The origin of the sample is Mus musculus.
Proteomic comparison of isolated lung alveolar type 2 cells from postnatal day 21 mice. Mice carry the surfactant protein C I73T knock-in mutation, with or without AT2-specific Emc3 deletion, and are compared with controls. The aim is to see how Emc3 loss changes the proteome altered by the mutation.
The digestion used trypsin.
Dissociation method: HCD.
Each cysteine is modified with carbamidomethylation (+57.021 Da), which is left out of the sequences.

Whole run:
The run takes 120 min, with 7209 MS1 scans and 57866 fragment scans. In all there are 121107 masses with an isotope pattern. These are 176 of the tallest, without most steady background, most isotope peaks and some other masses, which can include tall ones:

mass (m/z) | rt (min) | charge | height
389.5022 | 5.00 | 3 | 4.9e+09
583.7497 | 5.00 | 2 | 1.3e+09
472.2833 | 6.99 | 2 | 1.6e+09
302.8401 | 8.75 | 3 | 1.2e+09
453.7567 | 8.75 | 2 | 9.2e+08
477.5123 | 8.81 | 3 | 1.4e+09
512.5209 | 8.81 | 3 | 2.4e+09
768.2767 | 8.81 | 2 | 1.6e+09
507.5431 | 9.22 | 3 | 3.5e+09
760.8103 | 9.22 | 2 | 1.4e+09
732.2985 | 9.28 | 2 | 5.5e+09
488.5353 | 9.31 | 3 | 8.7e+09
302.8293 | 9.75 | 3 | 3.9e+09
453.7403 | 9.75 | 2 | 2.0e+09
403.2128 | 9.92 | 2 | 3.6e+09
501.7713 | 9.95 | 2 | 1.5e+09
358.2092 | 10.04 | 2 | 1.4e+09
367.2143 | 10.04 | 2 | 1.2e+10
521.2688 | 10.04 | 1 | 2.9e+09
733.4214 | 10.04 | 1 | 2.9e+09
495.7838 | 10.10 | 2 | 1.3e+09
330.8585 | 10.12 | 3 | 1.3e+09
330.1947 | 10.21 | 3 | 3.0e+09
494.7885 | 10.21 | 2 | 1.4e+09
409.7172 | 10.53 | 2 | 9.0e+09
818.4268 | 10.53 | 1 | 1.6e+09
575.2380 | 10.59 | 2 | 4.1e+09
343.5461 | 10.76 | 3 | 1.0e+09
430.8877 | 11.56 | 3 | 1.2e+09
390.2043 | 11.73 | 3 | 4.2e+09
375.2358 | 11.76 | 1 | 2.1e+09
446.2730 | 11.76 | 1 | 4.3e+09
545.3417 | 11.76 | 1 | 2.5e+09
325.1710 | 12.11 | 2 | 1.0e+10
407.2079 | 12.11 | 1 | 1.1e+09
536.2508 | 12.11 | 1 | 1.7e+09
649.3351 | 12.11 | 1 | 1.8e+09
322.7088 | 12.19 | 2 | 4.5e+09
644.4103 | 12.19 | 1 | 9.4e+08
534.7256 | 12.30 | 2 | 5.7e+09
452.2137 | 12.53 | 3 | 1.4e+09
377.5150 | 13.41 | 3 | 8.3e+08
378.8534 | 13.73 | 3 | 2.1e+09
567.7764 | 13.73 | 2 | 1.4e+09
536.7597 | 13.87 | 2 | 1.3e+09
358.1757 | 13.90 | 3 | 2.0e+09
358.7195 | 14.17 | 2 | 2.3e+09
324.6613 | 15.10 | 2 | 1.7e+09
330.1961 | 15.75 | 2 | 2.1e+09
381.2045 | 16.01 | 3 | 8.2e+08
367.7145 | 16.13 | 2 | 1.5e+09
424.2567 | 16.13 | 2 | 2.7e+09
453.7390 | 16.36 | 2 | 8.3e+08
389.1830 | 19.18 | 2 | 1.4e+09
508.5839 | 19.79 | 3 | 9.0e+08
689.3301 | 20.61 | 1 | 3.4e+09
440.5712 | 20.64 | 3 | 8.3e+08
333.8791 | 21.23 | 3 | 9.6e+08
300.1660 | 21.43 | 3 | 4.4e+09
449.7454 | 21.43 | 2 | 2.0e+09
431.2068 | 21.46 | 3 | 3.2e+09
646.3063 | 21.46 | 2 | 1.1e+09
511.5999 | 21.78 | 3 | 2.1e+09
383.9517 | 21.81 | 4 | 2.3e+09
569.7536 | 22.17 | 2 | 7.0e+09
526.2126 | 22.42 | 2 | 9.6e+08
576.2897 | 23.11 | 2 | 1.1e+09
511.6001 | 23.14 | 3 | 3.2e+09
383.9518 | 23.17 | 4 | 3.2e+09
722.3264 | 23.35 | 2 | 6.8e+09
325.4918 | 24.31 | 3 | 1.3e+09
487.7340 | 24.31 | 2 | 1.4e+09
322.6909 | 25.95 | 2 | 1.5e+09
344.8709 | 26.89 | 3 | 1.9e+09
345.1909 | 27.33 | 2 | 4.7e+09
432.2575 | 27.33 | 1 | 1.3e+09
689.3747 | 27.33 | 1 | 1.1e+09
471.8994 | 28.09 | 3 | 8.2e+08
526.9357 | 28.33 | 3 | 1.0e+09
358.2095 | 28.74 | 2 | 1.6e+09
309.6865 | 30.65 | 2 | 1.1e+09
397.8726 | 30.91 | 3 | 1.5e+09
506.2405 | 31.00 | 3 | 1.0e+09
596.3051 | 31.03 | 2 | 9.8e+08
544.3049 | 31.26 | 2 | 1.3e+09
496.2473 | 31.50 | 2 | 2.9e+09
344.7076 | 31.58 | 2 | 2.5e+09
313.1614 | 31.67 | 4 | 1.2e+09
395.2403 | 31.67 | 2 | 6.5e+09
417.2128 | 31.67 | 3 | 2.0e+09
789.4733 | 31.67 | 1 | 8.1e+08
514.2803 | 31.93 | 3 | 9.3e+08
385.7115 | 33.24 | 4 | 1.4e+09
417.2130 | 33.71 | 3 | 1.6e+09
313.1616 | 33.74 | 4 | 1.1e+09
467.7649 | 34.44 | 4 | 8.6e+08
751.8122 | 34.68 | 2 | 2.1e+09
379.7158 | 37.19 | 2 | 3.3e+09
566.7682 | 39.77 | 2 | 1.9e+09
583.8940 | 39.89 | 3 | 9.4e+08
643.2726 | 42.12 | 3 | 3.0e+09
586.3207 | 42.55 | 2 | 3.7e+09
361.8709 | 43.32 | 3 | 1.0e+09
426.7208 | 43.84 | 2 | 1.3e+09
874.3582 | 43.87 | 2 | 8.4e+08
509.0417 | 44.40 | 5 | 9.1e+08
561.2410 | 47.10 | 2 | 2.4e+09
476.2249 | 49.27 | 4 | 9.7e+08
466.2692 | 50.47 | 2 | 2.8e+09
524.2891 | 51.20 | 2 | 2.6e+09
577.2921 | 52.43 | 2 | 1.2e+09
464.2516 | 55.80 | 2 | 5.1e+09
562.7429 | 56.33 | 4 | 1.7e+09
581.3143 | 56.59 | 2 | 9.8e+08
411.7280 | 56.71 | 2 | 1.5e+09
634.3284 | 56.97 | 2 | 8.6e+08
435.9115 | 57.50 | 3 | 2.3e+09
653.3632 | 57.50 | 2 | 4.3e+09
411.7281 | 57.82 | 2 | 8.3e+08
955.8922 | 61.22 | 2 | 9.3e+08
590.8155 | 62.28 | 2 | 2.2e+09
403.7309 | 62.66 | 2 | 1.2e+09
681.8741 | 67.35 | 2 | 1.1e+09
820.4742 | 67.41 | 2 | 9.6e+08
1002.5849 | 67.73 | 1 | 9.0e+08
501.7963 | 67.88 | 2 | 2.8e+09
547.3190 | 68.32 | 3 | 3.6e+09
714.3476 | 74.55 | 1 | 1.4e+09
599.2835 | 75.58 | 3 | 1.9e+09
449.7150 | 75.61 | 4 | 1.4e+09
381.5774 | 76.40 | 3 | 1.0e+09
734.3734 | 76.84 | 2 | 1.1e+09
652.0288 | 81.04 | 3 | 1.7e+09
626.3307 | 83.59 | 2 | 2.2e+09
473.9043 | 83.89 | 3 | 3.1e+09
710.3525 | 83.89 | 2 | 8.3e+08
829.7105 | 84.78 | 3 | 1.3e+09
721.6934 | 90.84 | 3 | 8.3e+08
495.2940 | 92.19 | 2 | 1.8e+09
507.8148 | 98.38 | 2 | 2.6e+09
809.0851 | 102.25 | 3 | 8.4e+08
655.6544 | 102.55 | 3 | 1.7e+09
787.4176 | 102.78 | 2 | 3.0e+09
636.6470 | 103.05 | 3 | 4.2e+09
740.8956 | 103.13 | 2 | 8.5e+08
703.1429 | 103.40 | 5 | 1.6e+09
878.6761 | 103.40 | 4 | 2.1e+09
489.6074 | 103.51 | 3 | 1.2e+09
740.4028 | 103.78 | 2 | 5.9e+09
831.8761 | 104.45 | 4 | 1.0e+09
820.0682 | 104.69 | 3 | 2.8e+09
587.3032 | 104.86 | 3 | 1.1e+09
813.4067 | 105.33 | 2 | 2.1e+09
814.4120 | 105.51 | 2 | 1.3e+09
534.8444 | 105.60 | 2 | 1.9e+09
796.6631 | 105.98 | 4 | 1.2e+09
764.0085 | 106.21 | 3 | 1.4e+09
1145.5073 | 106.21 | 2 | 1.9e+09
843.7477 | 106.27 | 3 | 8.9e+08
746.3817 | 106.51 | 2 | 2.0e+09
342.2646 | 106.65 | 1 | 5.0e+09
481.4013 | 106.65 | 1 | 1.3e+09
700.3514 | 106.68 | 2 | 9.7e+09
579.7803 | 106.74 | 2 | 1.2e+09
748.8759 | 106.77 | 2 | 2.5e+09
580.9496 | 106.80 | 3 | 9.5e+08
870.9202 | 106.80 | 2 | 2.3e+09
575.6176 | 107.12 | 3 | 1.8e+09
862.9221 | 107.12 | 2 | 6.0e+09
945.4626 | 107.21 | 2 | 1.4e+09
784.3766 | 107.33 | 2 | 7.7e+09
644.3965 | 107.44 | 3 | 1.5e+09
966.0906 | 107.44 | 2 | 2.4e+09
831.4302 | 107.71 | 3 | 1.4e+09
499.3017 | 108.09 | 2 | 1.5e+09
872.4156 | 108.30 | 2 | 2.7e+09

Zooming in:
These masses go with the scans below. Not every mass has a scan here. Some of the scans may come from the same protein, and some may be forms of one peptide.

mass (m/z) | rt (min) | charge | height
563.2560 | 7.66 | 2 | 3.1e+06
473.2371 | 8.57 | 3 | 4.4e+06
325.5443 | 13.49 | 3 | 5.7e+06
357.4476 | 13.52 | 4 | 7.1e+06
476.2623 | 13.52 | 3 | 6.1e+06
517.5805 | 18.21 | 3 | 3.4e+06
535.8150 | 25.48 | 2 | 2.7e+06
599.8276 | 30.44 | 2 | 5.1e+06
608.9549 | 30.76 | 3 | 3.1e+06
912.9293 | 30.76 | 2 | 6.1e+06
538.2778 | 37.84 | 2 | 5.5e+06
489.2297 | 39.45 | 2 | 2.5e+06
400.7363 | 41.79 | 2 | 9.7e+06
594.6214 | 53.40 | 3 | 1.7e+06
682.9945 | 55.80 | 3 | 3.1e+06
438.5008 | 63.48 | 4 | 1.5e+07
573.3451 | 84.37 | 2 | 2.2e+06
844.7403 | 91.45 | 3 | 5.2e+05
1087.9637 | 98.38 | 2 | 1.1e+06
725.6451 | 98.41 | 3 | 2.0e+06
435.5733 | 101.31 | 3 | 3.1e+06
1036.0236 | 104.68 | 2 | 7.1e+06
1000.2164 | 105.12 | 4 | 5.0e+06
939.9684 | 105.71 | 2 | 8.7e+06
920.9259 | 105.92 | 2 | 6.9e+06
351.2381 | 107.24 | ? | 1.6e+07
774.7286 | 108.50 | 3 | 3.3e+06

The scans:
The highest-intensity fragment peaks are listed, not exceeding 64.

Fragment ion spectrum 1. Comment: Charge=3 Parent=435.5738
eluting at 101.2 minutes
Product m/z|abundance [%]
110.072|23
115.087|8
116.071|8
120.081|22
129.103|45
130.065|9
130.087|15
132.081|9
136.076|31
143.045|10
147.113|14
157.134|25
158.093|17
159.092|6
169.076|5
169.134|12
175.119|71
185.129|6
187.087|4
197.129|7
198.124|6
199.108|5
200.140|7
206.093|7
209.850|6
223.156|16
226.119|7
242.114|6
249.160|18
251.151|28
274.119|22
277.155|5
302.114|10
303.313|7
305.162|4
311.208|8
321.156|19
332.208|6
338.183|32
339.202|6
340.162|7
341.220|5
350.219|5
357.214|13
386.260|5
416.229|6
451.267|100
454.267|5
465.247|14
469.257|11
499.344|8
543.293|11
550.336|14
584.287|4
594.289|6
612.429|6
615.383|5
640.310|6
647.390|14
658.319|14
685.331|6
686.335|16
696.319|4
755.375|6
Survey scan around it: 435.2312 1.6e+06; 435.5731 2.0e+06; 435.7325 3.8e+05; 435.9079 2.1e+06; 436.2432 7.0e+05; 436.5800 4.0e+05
Call: DWKLDPVLYR
Chance of being right: 99%
Alternative assignments: none
Interpreted peaks: Y immonium at 136.076; y1-NH3 at 158.093; W immonium at 159.092; internal PV-CO at 169.134; y1 at 175.119; internal PV at 197.129; internal LY-CO at 249.160; a2 at 274.119; internal LY at 277.155; b2 at 302.114; y2-NH3 at 321.156; y2 at 338.183; internal KLD at 357.214; y3 at 451.267; internal KLDP at 454.267; b4 at 543.293; y4 at 550.336; b5-H2O at 640.310; y5 at 647.390; b5 at 658.319; b6 at 755.375

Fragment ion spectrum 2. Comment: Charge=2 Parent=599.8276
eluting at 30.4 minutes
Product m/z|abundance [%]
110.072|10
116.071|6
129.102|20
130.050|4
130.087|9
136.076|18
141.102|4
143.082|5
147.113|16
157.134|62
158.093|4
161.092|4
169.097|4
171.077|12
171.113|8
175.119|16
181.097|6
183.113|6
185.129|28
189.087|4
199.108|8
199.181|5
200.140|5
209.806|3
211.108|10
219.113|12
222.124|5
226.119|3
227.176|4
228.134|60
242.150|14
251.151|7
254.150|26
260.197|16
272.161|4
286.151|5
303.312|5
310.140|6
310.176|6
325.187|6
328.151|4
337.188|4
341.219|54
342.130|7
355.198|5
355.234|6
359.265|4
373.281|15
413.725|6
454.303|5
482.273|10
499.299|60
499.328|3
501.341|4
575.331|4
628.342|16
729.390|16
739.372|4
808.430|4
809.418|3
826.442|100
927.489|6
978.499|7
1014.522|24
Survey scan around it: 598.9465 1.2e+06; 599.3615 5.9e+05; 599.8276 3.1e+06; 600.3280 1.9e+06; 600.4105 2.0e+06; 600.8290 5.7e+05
Call: ALSTPTEPVQR
Chance of being right: 99%
Alternative assignments: none
Interpreted peaks: a2 at 157.134; y1-NH3 at 158.093; internal ST-CO at 161.092; internal ST-H2O at 171.077; internal TP-CO at 171.113; y1 at 175.119; internal TP-H2O at 181.097; b2 at 185.129; internal ST at 189.087; internal TP at 199.108; internal VQ-CO at 200.140; internal VQ at 228.134; b3-H2O at 254.150; b3 at 272.161; y2-NH3 at 286.151; internal PTE-H2O at 310.140; internal PVQ at 325.187; internal PTE at 328.151; b4-H2O at 355.198; y7^2+ at 413.725; y4-NH3 at 482.273; y4 at 499.299; y5 at 628.342; y6 at 729.390; y7-H2O at 808.430; y7-NH3 at 809.418; y7 at 826.442; y8 at 927.489; y9 at 1014.522

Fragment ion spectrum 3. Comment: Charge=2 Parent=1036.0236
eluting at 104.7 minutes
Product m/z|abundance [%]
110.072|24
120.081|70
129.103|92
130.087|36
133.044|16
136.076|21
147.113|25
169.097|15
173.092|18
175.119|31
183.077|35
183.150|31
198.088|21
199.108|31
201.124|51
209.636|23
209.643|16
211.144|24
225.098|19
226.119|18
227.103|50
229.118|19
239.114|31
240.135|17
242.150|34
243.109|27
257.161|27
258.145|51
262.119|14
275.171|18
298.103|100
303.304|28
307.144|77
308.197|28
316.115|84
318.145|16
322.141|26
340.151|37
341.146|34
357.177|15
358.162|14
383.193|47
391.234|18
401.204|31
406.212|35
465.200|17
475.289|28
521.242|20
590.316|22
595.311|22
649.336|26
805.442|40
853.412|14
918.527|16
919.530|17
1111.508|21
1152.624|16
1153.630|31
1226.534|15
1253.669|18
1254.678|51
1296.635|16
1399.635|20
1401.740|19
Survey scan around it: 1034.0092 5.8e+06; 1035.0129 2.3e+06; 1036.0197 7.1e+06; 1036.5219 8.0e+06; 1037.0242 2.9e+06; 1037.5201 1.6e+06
Call: EADIQNFTSFISKDSIQK
Chance of being right: 99%
Alternative assignments: none
Interpreted peaks: F immonium at 120.081; y1-H2O at 129.103; y1-NH3 at 130.087; y1 at 147.113; a2 at 173.092; b2-H2O at 183.077; y2-H2O at 257.161; y2-NH3 at 258.145; y2 at 275.171; b3-H2O at 298.103; b3 at 316.115; internal DIQ at 357.177; y4 at 475.289; y5 at 590.316; y7 at 805.442; y8 at 918.527; y8 iso1 at 919.530; y10 at 1152.624; y11 at 1253.669

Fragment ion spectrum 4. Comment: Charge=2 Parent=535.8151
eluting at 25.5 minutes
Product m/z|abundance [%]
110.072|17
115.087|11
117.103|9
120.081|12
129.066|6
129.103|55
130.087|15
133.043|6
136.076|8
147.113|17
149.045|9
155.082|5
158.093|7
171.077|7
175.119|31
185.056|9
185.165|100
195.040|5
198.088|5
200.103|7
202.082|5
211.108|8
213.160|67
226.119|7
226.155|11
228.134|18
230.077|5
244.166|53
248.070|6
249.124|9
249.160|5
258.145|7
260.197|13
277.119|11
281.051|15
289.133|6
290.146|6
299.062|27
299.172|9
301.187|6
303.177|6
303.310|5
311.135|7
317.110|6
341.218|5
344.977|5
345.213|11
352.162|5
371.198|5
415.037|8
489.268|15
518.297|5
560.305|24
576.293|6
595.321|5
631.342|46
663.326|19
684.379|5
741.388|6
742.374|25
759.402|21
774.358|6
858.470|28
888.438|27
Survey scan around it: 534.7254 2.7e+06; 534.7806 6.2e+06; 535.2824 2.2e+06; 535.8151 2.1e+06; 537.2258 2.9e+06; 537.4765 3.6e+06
Call: VLVQAAGSTPK
Chance of being right: 99%
Alternative assignments: none
Interpreted peaks: internal AG at 129.066; y1-H2O at 129.103; y1-NH3 at 130.087; y1 at 147.113; a2 at 185.165; internal QA at 200.103; b2 at 213.160; y2-H2O at 226.155; internal VQ at 228.134; y2 at 244.166; internal VQA at 299.172; internal LVQ at 341.218; y3 at 345.213; y8-H2O^2+ at 371.198; y5 at 489.268; y6 at 560.305; y7 at 631.342; y8-H2O at 741.388; y8-NH3 at 742.374; y8 at 759.402; y9 at 858.470

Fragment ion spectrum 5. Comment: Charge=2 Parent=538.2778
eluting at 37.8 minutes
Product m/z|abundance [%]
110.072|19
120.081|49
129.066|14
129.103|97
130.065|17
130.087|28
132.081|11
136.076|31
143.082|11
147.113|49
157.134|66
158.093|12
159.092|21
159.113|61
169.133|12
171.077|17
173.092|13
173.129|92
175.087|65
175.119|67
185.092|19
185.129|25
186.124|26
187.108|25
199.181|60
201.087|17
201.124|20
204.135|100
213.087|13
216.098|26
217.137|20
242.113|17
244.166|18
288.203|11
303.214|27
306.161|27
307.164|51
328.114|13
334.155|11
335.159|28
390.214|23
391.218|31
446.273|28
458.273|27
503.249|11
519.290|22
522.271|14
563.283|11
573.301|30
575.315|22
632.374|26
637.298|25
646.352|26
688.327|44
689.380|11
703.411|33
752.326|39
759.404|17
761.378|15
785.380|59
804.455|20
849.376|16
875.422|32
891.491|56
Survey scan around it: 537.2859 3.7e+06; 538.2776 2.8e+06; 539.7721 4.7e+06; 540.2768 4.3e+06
Call: SLNDAEASLR
Chance of being right: 90%
Alternative assignments: none
Interpreted peaks: y1-NH3 at 158.093; a2 at 173.129; y1 at 175.119; b2 at 201.124; y2 at 288.203; y4 at 446.273; y5 at 575.315; y6 at 646.352; y7 at 761.378; y8 at 875.422

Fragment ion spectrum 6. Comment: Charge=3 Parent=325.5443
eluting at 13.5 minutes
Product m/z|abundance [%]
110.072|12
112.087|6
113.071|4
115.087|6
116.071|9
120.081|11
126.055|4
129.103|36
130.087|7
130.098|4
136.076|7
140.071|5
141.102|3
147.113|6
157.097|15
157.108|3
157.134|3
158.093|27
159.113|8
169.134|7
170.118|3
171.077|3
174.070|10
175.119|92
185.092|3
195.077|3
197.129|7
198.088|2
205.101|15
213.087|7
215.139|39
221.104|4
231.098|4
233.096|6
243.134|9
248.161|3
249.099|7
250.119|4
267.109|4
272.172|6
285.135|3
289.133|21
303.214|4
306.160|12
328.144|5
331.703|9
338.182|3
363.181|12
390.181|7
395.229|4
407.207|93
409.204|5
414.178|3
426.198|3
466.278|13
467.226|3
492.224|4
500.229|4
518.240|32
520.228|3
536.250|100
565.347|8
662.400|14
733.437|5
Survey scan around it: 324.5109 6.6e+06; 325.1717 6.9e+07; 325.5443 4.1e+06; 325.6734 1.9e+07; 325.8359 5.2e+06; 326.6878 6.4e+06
Call: IKAPVYKR
Chance of being right: 98%
Alternative assignments: none
Interpreted peaks: R-NH3 immonium at 112.087; Y immonium at 136.076; y1-H2O at 157.108; y1-NH3 at 158.093; y1 at 175.119; b4-NH3^2+ at 197.129; y2 at 303.214; y5^2+ at 331.703; y3 at 466.278; y4 at 565.347; y5 at 662.400; y6 at 733.437

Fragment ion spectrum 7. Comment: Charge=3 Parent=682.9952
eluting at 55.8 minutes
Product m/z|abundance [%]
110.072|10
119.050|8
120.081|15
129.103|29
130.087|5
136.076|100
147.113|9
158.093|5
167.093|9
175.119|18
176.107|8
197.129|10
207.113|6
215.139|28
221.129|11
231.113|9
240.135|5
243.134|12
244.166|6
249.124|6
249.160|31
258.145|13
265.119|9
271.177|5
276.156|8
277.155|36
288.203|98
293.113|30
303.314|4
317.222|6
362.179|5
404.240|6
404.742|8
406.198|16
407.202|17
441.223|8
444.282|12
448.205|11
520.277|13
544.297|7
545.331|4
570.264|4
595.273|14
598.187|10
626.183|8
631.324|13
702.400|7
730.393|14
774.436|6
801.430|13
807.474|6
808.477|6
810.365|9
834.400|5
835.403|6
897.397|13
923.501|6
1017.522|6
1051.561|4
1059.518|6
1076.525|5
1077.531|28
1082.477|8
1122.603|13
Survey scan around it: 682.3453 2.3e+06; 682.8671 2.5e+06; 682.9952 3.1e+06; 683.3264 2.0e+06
Call: KCTIAGVAYGQSSQFGDEK picked at isotope +1
Chance of being right: 99%
Alternative assignments: none
Interpreted peaks: F immonium at 120.081; y1-H2O at 129.103; y1-NH3 at 130.087; Y immonium at 136.076; y1 at 147.113; b4-H2O^2+ at 243.134; y2-H2O at 258.145; y2 at 276.156; y4 at 448.205; y5 at 595.273; b6 at 631.324; a7 at 702.400; b7 at 730.393; b8 at 801.430; y7 at 810.365; y8 at 897.397; y10 at 1082.477

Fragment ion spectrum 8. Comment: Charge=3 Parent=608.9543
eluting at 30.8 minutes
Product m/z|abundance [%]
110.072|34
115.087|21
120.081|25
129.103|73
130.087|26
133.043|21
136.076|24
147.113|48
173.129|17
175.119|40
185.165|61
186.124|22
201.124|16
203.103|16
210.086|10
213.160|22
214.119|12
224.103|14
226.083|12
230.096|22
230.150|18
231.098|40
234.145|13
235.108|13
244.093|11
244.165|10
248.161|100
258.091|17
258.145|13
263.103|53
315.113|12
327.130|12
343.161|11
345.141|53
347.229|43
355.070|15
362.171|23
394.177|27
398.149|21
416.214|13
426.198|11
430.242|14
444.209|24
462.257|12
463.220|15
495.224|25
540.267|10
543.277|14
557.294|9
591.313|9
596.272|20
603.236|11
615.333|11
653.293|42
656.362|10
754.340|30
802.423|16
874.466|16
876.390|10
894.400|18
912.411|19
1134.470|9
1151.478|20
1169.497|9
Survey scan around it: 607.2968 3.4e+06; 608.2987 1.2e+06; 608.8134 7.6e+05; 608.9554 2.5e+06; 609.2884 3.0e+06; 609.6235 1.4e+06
Call: IVTENVPCGTTGTTCSK
Chance of being right: 99%
Alternative assignments: none
Interpreted peaks: y1-H2O at 129.103; y1-NH3 at 130.087; C(cam) immonium at 133.043; y1 at 147.113; a2 at 185.165; b2 at 213.160; y2 at 234.145; internal PCG at 315.113; internal TEN-H2O at 327.130; internal ENV at 343.161; internal TEN at 345.141; y3 at 394.177; internal VTEN at 444.209; y4 at 495.224; b5-NH3 at 540.267; b5 at 557.294; y5 at 596.272; y6 at 653.293; b6 at 656.362; y7 at 754.340; y9-H2O at 894.400; y9 at 912.411; y11-H2O at 1151.478; y11 at 1169.497

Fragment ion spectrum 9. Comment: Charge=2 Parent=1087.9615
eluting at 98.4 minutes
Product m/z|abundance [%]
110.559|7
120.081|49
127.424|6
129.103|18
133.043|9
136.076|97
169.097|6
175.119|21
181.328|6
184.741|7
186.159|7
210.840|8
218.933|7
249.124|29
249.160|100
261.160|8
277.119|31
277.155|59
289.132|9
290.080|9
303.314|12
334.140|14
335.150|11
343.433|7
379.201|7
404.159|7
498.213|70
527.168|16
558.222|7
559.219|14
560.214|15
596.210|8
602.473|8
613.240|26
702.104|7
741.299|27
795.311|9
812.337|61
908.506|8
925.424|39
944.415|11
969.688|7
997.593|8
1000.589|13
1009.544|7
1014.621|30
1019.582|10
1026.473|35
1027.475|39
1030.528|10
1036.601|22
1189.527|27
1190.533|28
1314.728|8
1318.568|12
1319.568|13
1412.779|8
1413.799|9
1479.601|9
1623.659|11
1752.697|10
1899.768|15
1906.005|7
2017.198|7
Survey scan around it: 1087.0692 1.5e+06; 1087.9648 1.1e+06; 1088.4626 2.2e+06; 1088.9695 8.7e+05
Call: YIFEGSCEYTLAQDYCR
Chance of being right: 99%
Alternative assignments: none
Interpreted peaks: F immonium at 120.081; C(cam) immonium at 133.043; Y immonium at 136.076; y1 at 175.119; internal FE-CO at 249.124; a2 at 249.160; internal IF at 261.160; internal FE at 277.119; b2 at 277.155; internal CE at 290.080; internal FEG at 334.140; y2 at 335.150; y3 at 498.213; y4-NH3 at 596.210; y4 at 613.240; y5 at 741.299; y6-NH3 at 795.311; y6 at 812.337; y7 at 925.424; y8 at 1026.473; y8 iso1 at 1027.475; y9 at 1189.527; y9 iso1 at 1190.533; y10 at 1318.568; y10 iso1 at 1319.568

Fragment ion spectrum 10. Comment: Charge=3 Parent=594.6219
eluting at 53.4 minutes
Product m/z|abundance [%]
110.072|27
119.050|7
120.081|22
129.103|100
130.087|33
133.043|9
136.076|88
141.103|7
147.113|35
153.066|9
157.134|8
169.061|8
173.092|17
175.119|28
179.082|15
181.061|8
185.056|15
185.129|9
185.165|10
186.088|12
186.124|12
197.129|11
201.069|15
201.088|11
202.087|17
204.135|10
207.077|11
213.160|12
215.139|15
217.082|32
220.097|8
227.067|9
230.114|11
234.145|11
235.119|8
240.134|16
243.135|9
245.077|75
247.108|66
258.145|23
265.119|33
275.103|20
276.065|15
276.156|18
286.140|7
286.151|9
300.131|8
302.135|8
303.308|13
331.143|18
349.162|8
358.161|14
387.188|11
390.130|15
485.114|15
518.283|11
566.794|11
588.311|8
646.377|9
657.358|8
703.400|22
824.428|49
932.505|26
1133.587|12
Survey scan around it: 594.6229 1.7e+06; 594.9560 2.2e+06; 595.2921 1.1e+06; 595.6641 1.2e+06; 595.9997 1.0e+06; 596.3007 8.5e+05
Call: EYDELAETQGKLEEK
Chance of being right: 99%
Alternative assignments: none
Interpreted peaks: y1-H2O at 129.103; y1-NH3 at 130.087; Y immonium at 136.076; y1 at 147.113; y2-H2O at 258.145; a2 at 265.119; b2-H2O at 275.103; y2 at 276.156; internal AET at 302.135; internal DEL at 358.161; y3-H2O at 387.188; b3-H2O at 390.130; y4 at 518.283; y10^2+ at 566.794; y5 at 646.377; y6 at 703.400; y8 at 932.505

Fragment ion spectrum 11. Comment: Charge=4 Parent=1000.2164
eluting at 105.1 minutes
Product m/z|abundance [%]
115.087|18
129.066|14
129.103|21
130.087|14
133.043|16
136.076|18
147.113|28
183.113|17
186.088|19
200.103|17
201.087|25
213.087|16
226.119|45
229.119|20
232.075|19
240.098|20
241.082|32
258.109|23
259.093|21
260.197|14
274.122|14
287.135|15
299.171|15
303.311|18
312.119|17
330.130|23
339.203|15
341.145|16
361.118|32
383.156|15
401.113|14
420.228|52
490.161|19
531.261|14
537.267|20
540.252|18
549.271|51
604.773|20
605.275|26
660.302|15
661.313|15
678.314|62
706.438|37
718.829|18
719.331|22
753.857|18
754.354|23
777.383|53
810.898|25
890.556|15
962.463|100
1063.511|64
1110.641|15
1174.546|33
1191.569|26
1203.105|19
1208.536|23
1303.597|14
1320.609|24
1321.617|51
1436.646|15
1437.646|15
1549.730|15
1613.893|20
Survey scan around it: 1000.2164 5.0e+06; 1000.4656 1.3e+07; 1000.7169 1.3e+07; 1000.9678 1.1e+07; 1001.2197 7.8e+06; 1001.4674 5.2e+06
Call: LDPQLQLHCSDEIANLCAEEAAAQEQTGQVEECLK
Chance of being right: 90%
Alternative assignments: none
Interpreted peaks: y1-H2O at 129.103; y1-NH3 at 130.087; C(cam) immonium at 133.043; y1 at 147.113; internal AN at 186.088; internal AQ at 200.103; internal AE at 201.087; internal DP at 213.087; internal PQ at 226.119; b2 at 229.119; internal CA at 232.075; internal QE-H2O at 240.098; internal EE-H2O at 241.082; internal QE at 258.109; internal EE at 259.093; y2 at 260.197; internal LC at 274.122; internal QTG at 287.135; internal IAN at 299.171; internal AEE-H2O at 312.119; internal AEE at 330.130; internal PQL at 339.203; internal DPQ at 341.145; internal CAE at 361.118; y3 at 420.228; internal CAEE at 490.161; y4-H2O at 531.261; y4 at 549.271; y5-H2O at 660.302; y5 at 678.314; b12^2+ at 718.829; b12^2+ iso1 at 719.331; y6 at 777.383; y8 at 962.463; y9 at 1063.511; y10 at 1191.569; y11-NH3 at 1303.597; y11 at 1320.609; b12 at 1436.646; b12 iso1 at 1437.646; b13 at 1549.730

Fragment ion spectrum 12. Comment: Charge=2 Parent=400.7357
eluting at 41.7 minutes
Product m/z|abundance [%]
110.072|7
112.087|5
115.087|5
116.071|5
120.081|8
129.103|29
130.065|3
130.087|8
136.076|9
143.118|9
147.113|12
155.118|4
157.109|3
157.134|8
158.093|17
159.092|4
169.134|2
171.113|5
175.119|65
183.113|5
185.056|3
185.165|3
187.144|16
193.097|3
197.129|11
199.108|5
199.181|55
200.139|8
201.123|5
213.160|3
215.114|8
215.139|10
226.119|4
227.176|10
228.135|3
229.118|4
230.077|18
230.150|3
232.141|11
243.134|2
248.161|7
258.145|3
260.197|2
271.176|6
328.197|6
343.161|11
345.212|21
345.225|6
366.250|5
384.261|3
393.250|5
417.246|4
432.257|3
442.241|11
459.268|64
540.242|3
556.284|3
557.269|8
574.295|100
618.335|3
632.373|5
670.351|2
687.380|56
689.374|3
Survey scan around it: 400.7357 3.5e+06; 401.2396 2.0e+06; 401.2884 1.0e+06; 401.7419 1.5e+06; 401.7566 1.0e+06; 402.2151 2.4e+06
Call: ILDNLGR
Chance of being right: 99%
Alternative assignments: none
Interpreted peaks: R-NH3 immonium at 112.087; internal LG-CO at 143.118; y1-H2O at 157.109; y1-NH3 at 158.093; internal LG at 171.113; y1 at 175.119; a2 at 199.181; internal NL-CO at 200.139; internal LD-CO at 201.123; y2-NH3 at 215.114; b2 at 227.176; internal NL at 228.135; internal LD at 229.118; internal DN at 230.077; y2 at 232.141; y3-NH3 at 328.197; internal LDN at 343.161; y3 at 345.225; y4-NH3 at 442.241; y4 at 459.268; y5-H2O at 556.284; y5-NH3 at 557.269; y5 at 574.295; y6-NH3 at 670.351; y6 at 687.380

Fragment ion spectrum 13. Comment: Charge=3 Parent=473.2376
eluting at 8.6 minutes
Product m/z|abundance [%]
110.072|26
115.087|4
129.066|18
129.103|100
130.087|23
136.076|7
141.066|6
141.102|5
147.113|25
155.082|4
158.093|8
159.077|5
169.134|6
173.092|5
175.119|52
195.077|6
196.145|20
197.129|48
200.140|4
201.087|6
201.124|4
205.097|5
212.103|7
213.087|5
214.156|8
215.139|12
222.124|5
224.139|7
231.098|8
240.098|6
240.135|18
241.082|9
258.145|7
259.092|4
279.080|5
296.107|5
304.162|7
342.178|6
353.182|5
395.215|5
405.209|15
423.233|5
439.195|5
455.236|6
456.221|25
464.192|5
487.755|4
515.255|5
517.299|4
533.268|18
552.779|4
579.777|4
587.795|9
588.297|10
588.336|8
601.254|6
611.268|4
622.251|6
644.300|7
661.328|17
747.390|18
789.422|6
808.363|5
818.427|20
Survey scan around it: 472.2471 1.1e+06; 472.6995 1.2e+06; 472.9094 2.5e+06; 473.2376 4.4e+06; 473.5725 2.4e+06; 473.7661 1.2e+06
Call: QIEEEKQQTER
Chance of being right: 99%
Alternative assignments: none
Interpreted peaks: y1-NH3 at 158.093; y1 at 175.119; a2 at 214.156; b2-H2O at 224.139; y2 at 304.162; b3-H2O at 353.182; y6^2+ at 395.215; y3 at 405.209; y4-H2O at 515.255; y4 at 533.268; y9-H2O^2+ at 579.777; b5-H2O at 611.268; y5-NH3 at 644.300; y5 at 661.328; y6 at 789.422

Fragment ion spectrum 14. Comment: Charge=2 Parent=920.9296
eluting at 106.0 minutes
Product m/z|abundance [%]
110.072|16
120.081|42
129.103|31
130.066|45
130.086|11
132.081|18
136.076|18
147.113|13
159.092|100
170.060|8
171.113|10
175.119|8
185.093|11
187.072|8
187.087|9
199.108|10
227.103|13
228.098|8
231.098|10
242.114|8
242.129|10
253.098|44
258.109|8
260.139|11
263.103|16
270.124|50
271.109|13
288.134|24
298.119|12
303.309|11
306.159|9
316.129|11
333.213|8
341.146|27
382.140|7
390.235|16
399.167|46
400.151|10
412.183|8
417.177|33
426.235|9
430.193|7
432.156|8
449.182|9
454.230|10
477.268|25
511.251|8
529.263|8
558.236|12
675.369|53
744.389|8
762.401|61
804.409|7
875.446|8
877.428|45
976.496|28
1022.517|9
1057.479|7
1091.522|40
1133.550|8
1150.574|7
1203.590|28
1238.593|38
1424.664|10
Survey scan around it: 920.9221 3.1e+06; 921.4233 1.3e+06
Call: WTEWFDVDSPTSGSVK
Chance of being right: 99%
Alternative assignments: none
Interpreted peaks: F immonium at 120.081; y1-H2O at 129.103; y1-NH3 at 130.086; y1 at 147.113; W immonium at 159.092; internal PT-CO at 171.113; internal SP at 185.093; internal PT at 199.108; internal TE at 231.098; a2 at 260.139; internal FD at 263.103; b2-H2O at 270.124; b2 at 288.134; internal EW-H2O at 298.119; internal EW at 316.129; y3 at 333.213; y4 at 390.235; b3-H2O at 399.167; b3 at 417.177; internal PTSGS at 430.193; internal WFD at 449.182; y5 at 477.268; internal PTSGSV at 529.263; y7 at 675.369; y8-H2O at 744.389; y8 at 762.401; y9 at 877.428; y10 at 976.496; y11 at 1091.522; y12 at 1238.593; y13 at 1424.664
Probable co-eluting peptide: STGEAFVQFASQEIAEK (2+), giving y7 at 804.409; y8 at 875.446; y9 at 1022.517; y10 at 1150.574

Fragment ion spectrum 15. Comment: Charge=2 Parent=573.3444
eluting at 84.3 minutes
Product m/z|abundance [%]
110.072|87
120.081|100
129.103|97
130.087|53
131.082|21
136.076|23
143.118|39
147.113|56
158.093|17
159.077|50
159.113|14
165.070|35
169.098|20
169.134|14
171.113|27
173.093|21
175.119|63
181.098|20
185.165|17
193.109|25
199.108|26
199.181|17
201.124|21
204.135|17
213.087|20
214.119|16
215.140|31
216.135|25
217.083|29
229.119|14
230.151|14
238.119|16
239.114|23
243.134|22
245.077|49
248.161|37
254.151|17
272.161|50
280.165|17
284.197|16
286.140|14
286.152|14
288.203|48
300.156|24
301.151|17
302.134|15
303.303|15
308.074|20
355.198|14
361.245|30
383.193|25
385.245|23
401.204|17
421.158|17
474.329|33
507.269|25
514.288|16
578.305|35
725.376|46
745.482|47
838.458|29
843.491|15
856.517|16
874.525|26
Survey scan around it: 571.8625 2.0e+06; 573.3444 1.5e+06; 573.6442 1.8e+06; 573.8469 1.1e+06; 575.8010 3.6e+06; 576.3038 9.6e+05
Call: TGLETAVLLTK
Chance of being right: 99%
Alternative assignments: none
Interpreted peaks: y1-H2O at 129.103; y1-NH3 at 130.087; a2 at 131.082; y1 at 147.113; b2 at 159.077; y2-H2O at 230.151; y2 at 248.161; b3-H2O at 254.151; b3 at 272.161; internal AVL at 284.197; internal GLE at 300.156; internal ETA at 302.134; y3 at 361.245; b4-H2O at 383.193; internal TAVL at 385.245; b4 at 401.204; y4 at 474.329; y7 at 745.482; y8-H2O at 856.517; y8 at 874.525

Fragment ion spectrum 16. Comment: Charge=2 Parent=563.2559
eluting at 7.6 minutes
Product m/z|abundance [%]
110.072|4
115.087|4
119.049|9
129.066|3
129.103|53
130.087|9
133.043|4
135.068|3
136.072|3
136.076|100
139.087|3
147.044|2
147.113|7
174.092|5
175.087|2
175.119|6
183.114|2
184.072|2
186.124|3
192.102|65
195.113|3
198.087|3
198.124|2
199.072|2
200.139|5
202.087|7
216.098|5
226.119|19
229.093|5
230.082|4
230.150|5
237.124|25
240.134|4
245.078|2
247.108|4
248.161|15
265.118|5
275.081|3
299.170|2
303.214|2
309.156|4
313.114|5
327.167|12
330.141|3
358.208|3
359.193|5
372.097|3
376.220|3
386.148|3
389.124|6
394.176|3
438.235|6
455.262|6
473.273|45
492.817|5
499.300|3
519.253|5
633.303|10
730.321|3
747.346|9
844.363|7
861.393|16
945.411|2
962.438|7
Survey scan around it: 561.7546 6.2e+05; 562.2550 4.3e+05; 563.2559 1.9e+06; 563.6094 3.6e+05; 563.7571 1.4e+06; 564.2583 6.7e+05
Call: YTNNCPQTK
Chance of being right: 99%
Alternative assignments: none
Interpreted peaks: y1-H2O at 129.103; y1-NH3 at 130.087; C(cam) immonium at 133.043; Y immonium at 136.076; y1 at 147.113; internal TN-H2O at 198.087; internal PQ-CO at 198.124; internal TN at 216.098; internal PQ at 226.119; internal NN at 229.093; y2-H2O at 230.150; a2 at 237.124; b2-H2O at 247.108; y2 at 248.161; b2 at 265.118; internal NC at 275.081; internal PQT-H2O at 309.156; internal PQT at 327.167; internal TNN at 330.141; y3-H2O at 358.208; y3-NH3 at 359.193; y3 at 376.220; internal CPQ at 386.148; internal NNC at 389.124; y4-H2O at 455.262; y4 at 473.273; y5 at 633.303; y6-NH3 at 730.321; y6 at 747.346; y7-NH3 at 844.363; y7 at 861.393; y8-NH3 at 945.411; y8 at 962.438

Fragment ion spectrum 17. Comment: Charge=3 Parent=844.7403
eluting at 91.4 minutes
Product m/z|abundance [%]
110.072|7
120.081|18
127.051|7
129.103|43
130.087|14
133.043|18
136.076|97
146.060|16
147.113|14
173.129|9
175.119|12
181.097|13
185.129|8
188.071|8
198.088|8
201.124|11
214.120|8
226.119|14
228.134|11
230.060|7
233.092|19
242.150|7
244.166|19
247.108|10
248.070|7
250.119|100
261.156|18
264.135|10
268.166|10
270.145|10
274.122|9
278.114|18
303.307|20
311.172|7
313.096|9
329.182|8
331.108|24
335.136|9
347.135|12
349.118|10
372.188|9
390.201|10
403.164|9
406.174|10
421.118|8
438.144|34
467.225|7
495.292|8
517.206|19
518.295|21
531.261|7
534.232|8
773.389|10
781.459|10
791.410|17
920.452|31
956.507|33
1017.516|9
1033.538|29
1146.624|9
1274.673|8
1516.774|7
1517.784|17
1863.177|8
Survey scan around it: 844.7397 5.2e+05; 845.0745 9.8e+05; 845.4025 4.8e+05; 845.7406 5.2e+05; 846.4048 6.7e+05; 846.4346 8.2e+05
Call: NYCSTVQYGNAQIIECLKENK
Chance of being right: 99%
Alternative assignments: none
Interpreted peaks: y1-H2O at 129.103; y1-NH3 at 130.087; C(cam) immonium at 133.043; Y immonium at 136.076; y1 at 147.113; internal TV-CO at 173.129; internal TV at 201.124; internal VQ at 228.134; internal CS-H2O at 230.060; internal QI at 242.150; internal CS at 248.070; a2 at 250.119; y2 at 261.156; internal CL at 274.122; b2 at 278.114; internal TVQ-H2O at 311.172; internal TVQ at 329.182; internal CST-H2O at 331.108; internal YGN at 335.136; internal CST at 349.118; y3-H2O at 372.188; y3 at 390.201; internal IEC at 403.164; internal YGNA at 406.174; b3-NH3 at 421.118; b3 at 438.144; y4 at 518.295; internal ECLK at 531.261; y6 at 791.410; y7 at 920.452; y8 at 1033.538; y9 at 1146.624; y10 at 1274.673; y13 at 1516.774

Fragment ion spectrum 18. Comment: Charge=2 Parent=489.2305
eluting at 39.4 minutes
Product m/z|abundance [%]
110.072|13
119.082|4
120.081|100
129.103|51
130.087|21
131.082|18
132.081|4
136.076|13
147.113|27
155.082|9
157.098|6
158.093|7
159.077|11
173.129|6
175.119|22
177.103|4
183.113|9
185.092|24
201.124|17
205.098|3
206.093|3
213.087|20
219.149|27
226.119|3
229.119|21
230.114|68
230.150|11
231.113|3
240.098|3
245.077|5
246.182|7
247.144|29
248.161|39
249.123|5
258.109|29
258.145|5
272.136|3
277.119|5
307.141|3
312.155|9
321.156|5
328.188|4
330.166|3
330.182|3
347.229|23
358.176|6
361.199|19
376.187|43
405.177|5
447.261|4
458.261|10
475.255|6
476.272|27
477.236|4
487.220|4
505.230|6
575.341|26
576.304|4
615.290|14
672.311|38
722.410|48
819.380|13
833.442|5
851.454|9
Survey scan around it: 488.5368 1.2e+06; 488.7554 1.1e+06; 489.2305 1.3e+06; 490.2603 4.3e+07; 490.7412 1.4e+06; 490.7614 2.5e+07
Call: SAFGGGYYR
Chance of being right: 99%
Alternative assignments: none
Interpreted peaks: F immonium at 120.081; a2 at 131.082; Y immonium at 136.076; y1-NH3 at 158.093; b2 at 159.077; y1 at 175.119; y2-NH3 at 321.156; y5 at 615.290; y6 at 672.311; y7 at 819.380

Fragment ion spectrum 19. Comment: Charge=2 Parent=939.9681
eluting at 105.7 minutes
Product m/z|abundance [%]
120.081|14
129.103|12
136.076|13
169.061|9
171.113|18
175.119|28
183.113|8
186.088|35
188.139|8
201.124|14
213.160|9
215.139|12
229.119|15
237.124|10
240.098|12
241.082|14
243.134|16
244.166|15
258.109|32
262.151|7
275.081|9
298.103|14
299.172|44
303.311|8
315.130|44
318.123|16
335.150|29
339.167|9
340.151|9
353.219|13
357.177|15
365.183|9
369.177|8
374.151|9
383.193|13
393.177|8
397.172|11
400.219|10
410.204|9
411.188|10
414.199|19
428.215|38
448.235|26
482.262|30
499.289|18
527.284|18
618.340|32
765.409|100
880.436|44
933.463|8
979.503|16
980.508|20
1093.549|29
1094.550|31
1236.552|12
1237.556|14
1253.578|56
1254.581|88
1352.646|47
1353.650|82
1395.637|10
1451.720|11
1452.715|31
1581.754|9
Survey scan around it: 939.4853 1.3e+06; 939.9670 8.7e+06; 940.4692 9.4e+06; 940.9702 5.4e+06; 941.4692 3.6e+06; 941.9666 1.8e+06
Call: LGQEVVCNVDFGLICR
Chance of being right: 99%
Alternative assignments: none
Interpreted peaks: F immonium at 120.081; b2 at 171.113; y1 at 175.119; internal GQ at 186.088; internal EV-CO at 201.124; internal EV at 229.119; internal QE-H2O at 240.098; internal QE at 258.109; internal CN at 275.081; b3 at 299.172; internal GQE at 315.130; y2-NH3 at 318.123; y2 at 335.150; internal QEV-H2O at 339.167; internal QEV at 357.177; internal VCN at 374.151; a4 at 400.219; b4-H2O at 410.204; b4-NH3 at 411.188; internal GQEV at 414.199; b4 at 428.215; y3 at 448.235; a5 at 499.289; b5 at 527.284; y5 at 618.340; y6 at 765.409; y7 at 880.436; y8 at 979.503; y8 iso1 at 980.508; y9 at 1093.549; y9 iso1 at 1094.550; y10-NH3 at 1236.552; y10-NH3 iso1 at 1237.556; y10 at 1253.578; y11 at 1352.646; y12 at 1451.720

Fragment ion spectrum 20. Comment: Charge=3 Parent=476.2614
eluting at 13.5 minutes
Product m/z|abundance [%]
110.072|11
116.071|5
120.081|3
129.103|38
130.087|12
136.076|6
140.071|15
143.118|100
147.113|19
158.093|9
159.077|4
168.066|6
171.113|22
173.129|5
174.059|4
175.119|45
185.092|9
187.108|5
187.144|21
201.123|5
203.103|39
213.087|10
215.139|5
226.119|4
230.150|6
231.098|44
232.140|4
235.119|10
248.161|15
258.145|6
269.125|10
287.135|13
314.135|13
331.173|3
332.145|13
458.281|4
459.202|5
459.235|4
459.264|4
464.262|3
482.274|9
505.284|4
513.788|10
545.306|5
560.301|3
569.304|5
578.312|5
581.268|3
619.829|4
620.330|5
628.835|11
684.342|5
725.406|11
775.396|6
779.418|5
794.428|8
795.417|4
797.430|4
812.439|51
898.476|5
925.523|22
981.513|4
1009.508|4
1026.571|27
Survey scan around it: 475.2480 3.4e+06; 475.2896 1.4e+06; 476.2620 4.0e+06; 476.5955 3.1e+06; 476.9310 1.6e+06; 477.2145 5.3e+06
Call: AVTETLSSRPHTK
Chance of being right: 99%
Alternative assignments: none
Interpreted peaks: H immonium at 110.072; y2-NH3^2+ at 116.071; y1-H2O at 129.103; y1-NH3 at 130.087; a2 at 143.118; y1 at 147.113; b2 at 171.113; internal VT-CO at 173.129; internal TL-CO at 187.144; internal VT at 201.123; internal TE-CO at 203.103; internal TE-H2O at 213.087; internal TL at 215.139; y2-H2O at 230.150; internal TE at 231.098; internal PH at 235.119; y2 at 248.161; internal TET-H2O at 314.135; internal SSR at 331.173; internal TET at 332.145; y4-H2O at 464.262; y4 at 482.274; y9^2+ at 513.788; y10-H2O^2+ at 569.304; y10^2+ at 578.312; y11-H2O^2+ at 619.829; y11-H2O^2+ iso1 at 620.330; y11^2+ at 628.835; y6 at 725.406; y7-H2O at 794.428; y7-NH3 at 795.417; y7 at 812.439; y8 at 925.523; y9 at 1026.571

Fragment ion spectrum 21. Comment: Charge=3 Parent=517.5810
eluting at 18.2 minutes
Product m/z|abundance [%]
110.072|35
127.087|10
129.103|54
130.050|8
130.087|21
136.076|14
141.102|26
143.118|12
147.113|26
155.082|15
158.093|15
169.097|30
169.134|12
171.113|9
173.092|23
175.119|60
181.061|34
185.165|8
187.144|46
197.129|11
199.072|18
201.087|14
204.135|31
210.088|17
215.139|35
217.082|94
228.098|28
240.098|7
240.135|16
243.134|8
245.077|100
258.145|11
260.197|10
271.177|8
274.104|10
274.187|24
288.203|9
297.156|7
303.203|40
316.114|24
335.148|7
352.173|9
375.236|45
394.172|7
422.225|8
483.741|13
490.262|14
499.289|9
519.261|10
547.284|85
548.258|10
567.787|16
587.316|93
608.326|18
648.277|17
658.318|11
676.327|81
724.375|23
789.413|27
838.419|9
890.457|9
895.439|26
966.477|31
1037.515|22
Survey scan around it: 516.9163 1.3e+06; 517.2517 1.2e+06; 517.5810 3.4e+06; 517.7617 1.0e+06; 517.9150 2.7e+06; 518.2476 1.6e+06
Call: DEATPAAGNHPDSLR
Chance of being right: 99%
Alternative assignments: none
Interpreted peaks: H immonium at 110.072; internal PA-CO at 141.102; internal AT-H2O at 155.082; y1-NH3 at 158.093; internal PA at 169.097; internal AT at 173.092; y1 at 175.119; internal EA at 201.087; a2 at 217.082; internal PAA at 240.135; b2 at 245.077; y2-NH3 at 271.177; y2 at 288.203; internal PAAG at 297.156; b3 at 316.114; y3 at 375.236; y9^2+ at 483.741; y4 at 490.262; y10^2+ at 519.261; internal PAAGNH at 548.258; y11^2+ at 567.787; y5 at 587.316; y6 at 724.375; y7 at 838.419; y8 at 895.439; y9 at 966.477; y10 at 1037.515

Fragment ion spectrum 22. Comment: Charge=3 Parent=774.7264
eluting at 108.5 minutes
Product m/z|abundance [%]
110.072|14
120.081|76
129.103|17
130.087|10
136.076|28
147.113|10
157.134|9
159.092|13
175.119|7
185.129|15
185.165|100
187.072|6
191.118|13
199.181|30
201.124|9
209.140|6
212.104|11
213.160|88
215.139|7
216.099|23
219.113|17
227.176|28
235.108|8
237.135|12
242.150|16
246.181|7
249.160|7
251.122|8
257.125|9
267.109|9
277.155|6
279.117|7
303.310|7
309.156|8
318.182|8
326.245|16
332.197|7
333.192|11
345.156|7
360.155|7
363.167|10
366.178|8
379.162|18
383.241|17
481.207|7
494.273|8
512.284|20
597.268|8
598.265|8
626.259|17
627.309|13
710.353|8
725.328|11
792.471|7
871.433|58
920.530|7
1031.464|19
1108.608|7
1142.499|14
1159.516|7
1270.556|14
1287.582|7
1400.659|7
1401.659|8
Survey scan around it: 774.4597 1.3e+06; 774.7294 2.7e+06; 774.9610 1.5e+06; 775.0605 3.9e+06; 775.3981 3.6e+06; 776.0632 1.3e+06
Call: unassigned

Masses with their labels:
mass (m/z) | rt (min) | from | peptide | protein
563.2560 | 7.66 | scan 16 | YTNNCPQTK | Muc5b
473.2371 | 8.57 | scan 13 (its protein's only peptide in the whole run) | QIEEEKQQTER | Pnisr (rests on one peptide)
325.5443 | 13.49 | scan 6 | IKAPVYKR | Farsb
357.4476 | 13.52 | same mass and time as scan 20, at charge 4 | AVTETLSSRPHTK | Muc5b
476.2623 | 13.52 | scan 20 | AVTETLSSRPHTK | Muc5b
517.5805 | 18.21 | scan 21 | DEATPAAGNHPDSLR | Tor1aip1
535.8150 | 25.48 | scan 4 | VLVQAAGSTPK | Rfx2
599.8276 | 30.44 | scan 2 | ALSTPTEPVQR | Psmb10
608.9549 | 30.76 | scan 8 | IVTENVPCGTTGTTCSK | Muc5b
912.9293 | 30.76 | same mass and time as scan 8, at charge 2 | IVTENVPCGTTGTTCSK | Muc5b
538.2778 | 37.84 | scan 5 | SLNDAEASLR | Odad4
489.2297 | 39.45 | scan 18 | SAFGGGYYR | Dnajc19
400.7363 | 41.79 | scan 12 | ILDNLGR | Plscr1
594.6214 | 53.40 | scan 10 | EYDELAETQGKLEEK | Kdm1a
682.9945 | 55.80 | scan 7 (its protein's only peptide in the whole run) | KCTIAGVAYGQSSQFGDEK picked at isotope +1 | Atp8a1 (or a close relative) (rests on one peptide)
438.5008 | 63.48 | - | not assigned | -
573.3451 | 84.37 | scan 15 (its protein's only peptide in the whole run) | TGLETAVLLTK | Gdpd2 (rests on one peptide)
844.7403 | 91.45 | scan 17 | NYCSTVQYGNAQIIECLKENK | Glg1
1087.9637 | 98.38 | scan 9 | YIFEGSCEYTLAQDYCR | Muc5b
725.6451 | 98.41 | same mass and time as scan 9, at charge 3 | YIFEGSCEYTLAQDYCR | Muc5b
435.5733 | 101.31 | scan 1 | DWKLDPVLYR | Glg1
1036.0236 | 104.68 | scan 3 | EADIQNFTSFISKDSIQK | Eci1
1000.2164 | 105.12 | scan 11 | LDPQLQLHCSDEIANLCAEEAAAQEQTGQVEECLK | Glg1
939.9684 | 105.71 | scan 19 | LGQEVVCNVDFGLICR | Muc5b
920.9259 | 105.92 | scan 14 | WTEWFDVDSPTSGSVK | Muc5b
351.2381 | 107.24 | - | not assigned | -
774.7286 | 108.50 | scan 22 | not assigned | -

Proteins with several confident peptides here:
- Scans 1, 11 and 17: 3 peptides of Golgi apparatus protein 1 (Glg1, Q61543). These scans cover residues 552-561, 828-848 and 997-1031 of its 1175 residues.
- Scans 8, 9, 14, 16, 19 and 20: 6 peptides of Mucin-2 (Muc5b, E9Q5I3). These scans cover residues 695-703, 915-931, 942-958, 1827-1839, 2742-2757 and 3625-3640 of its 4800 residues.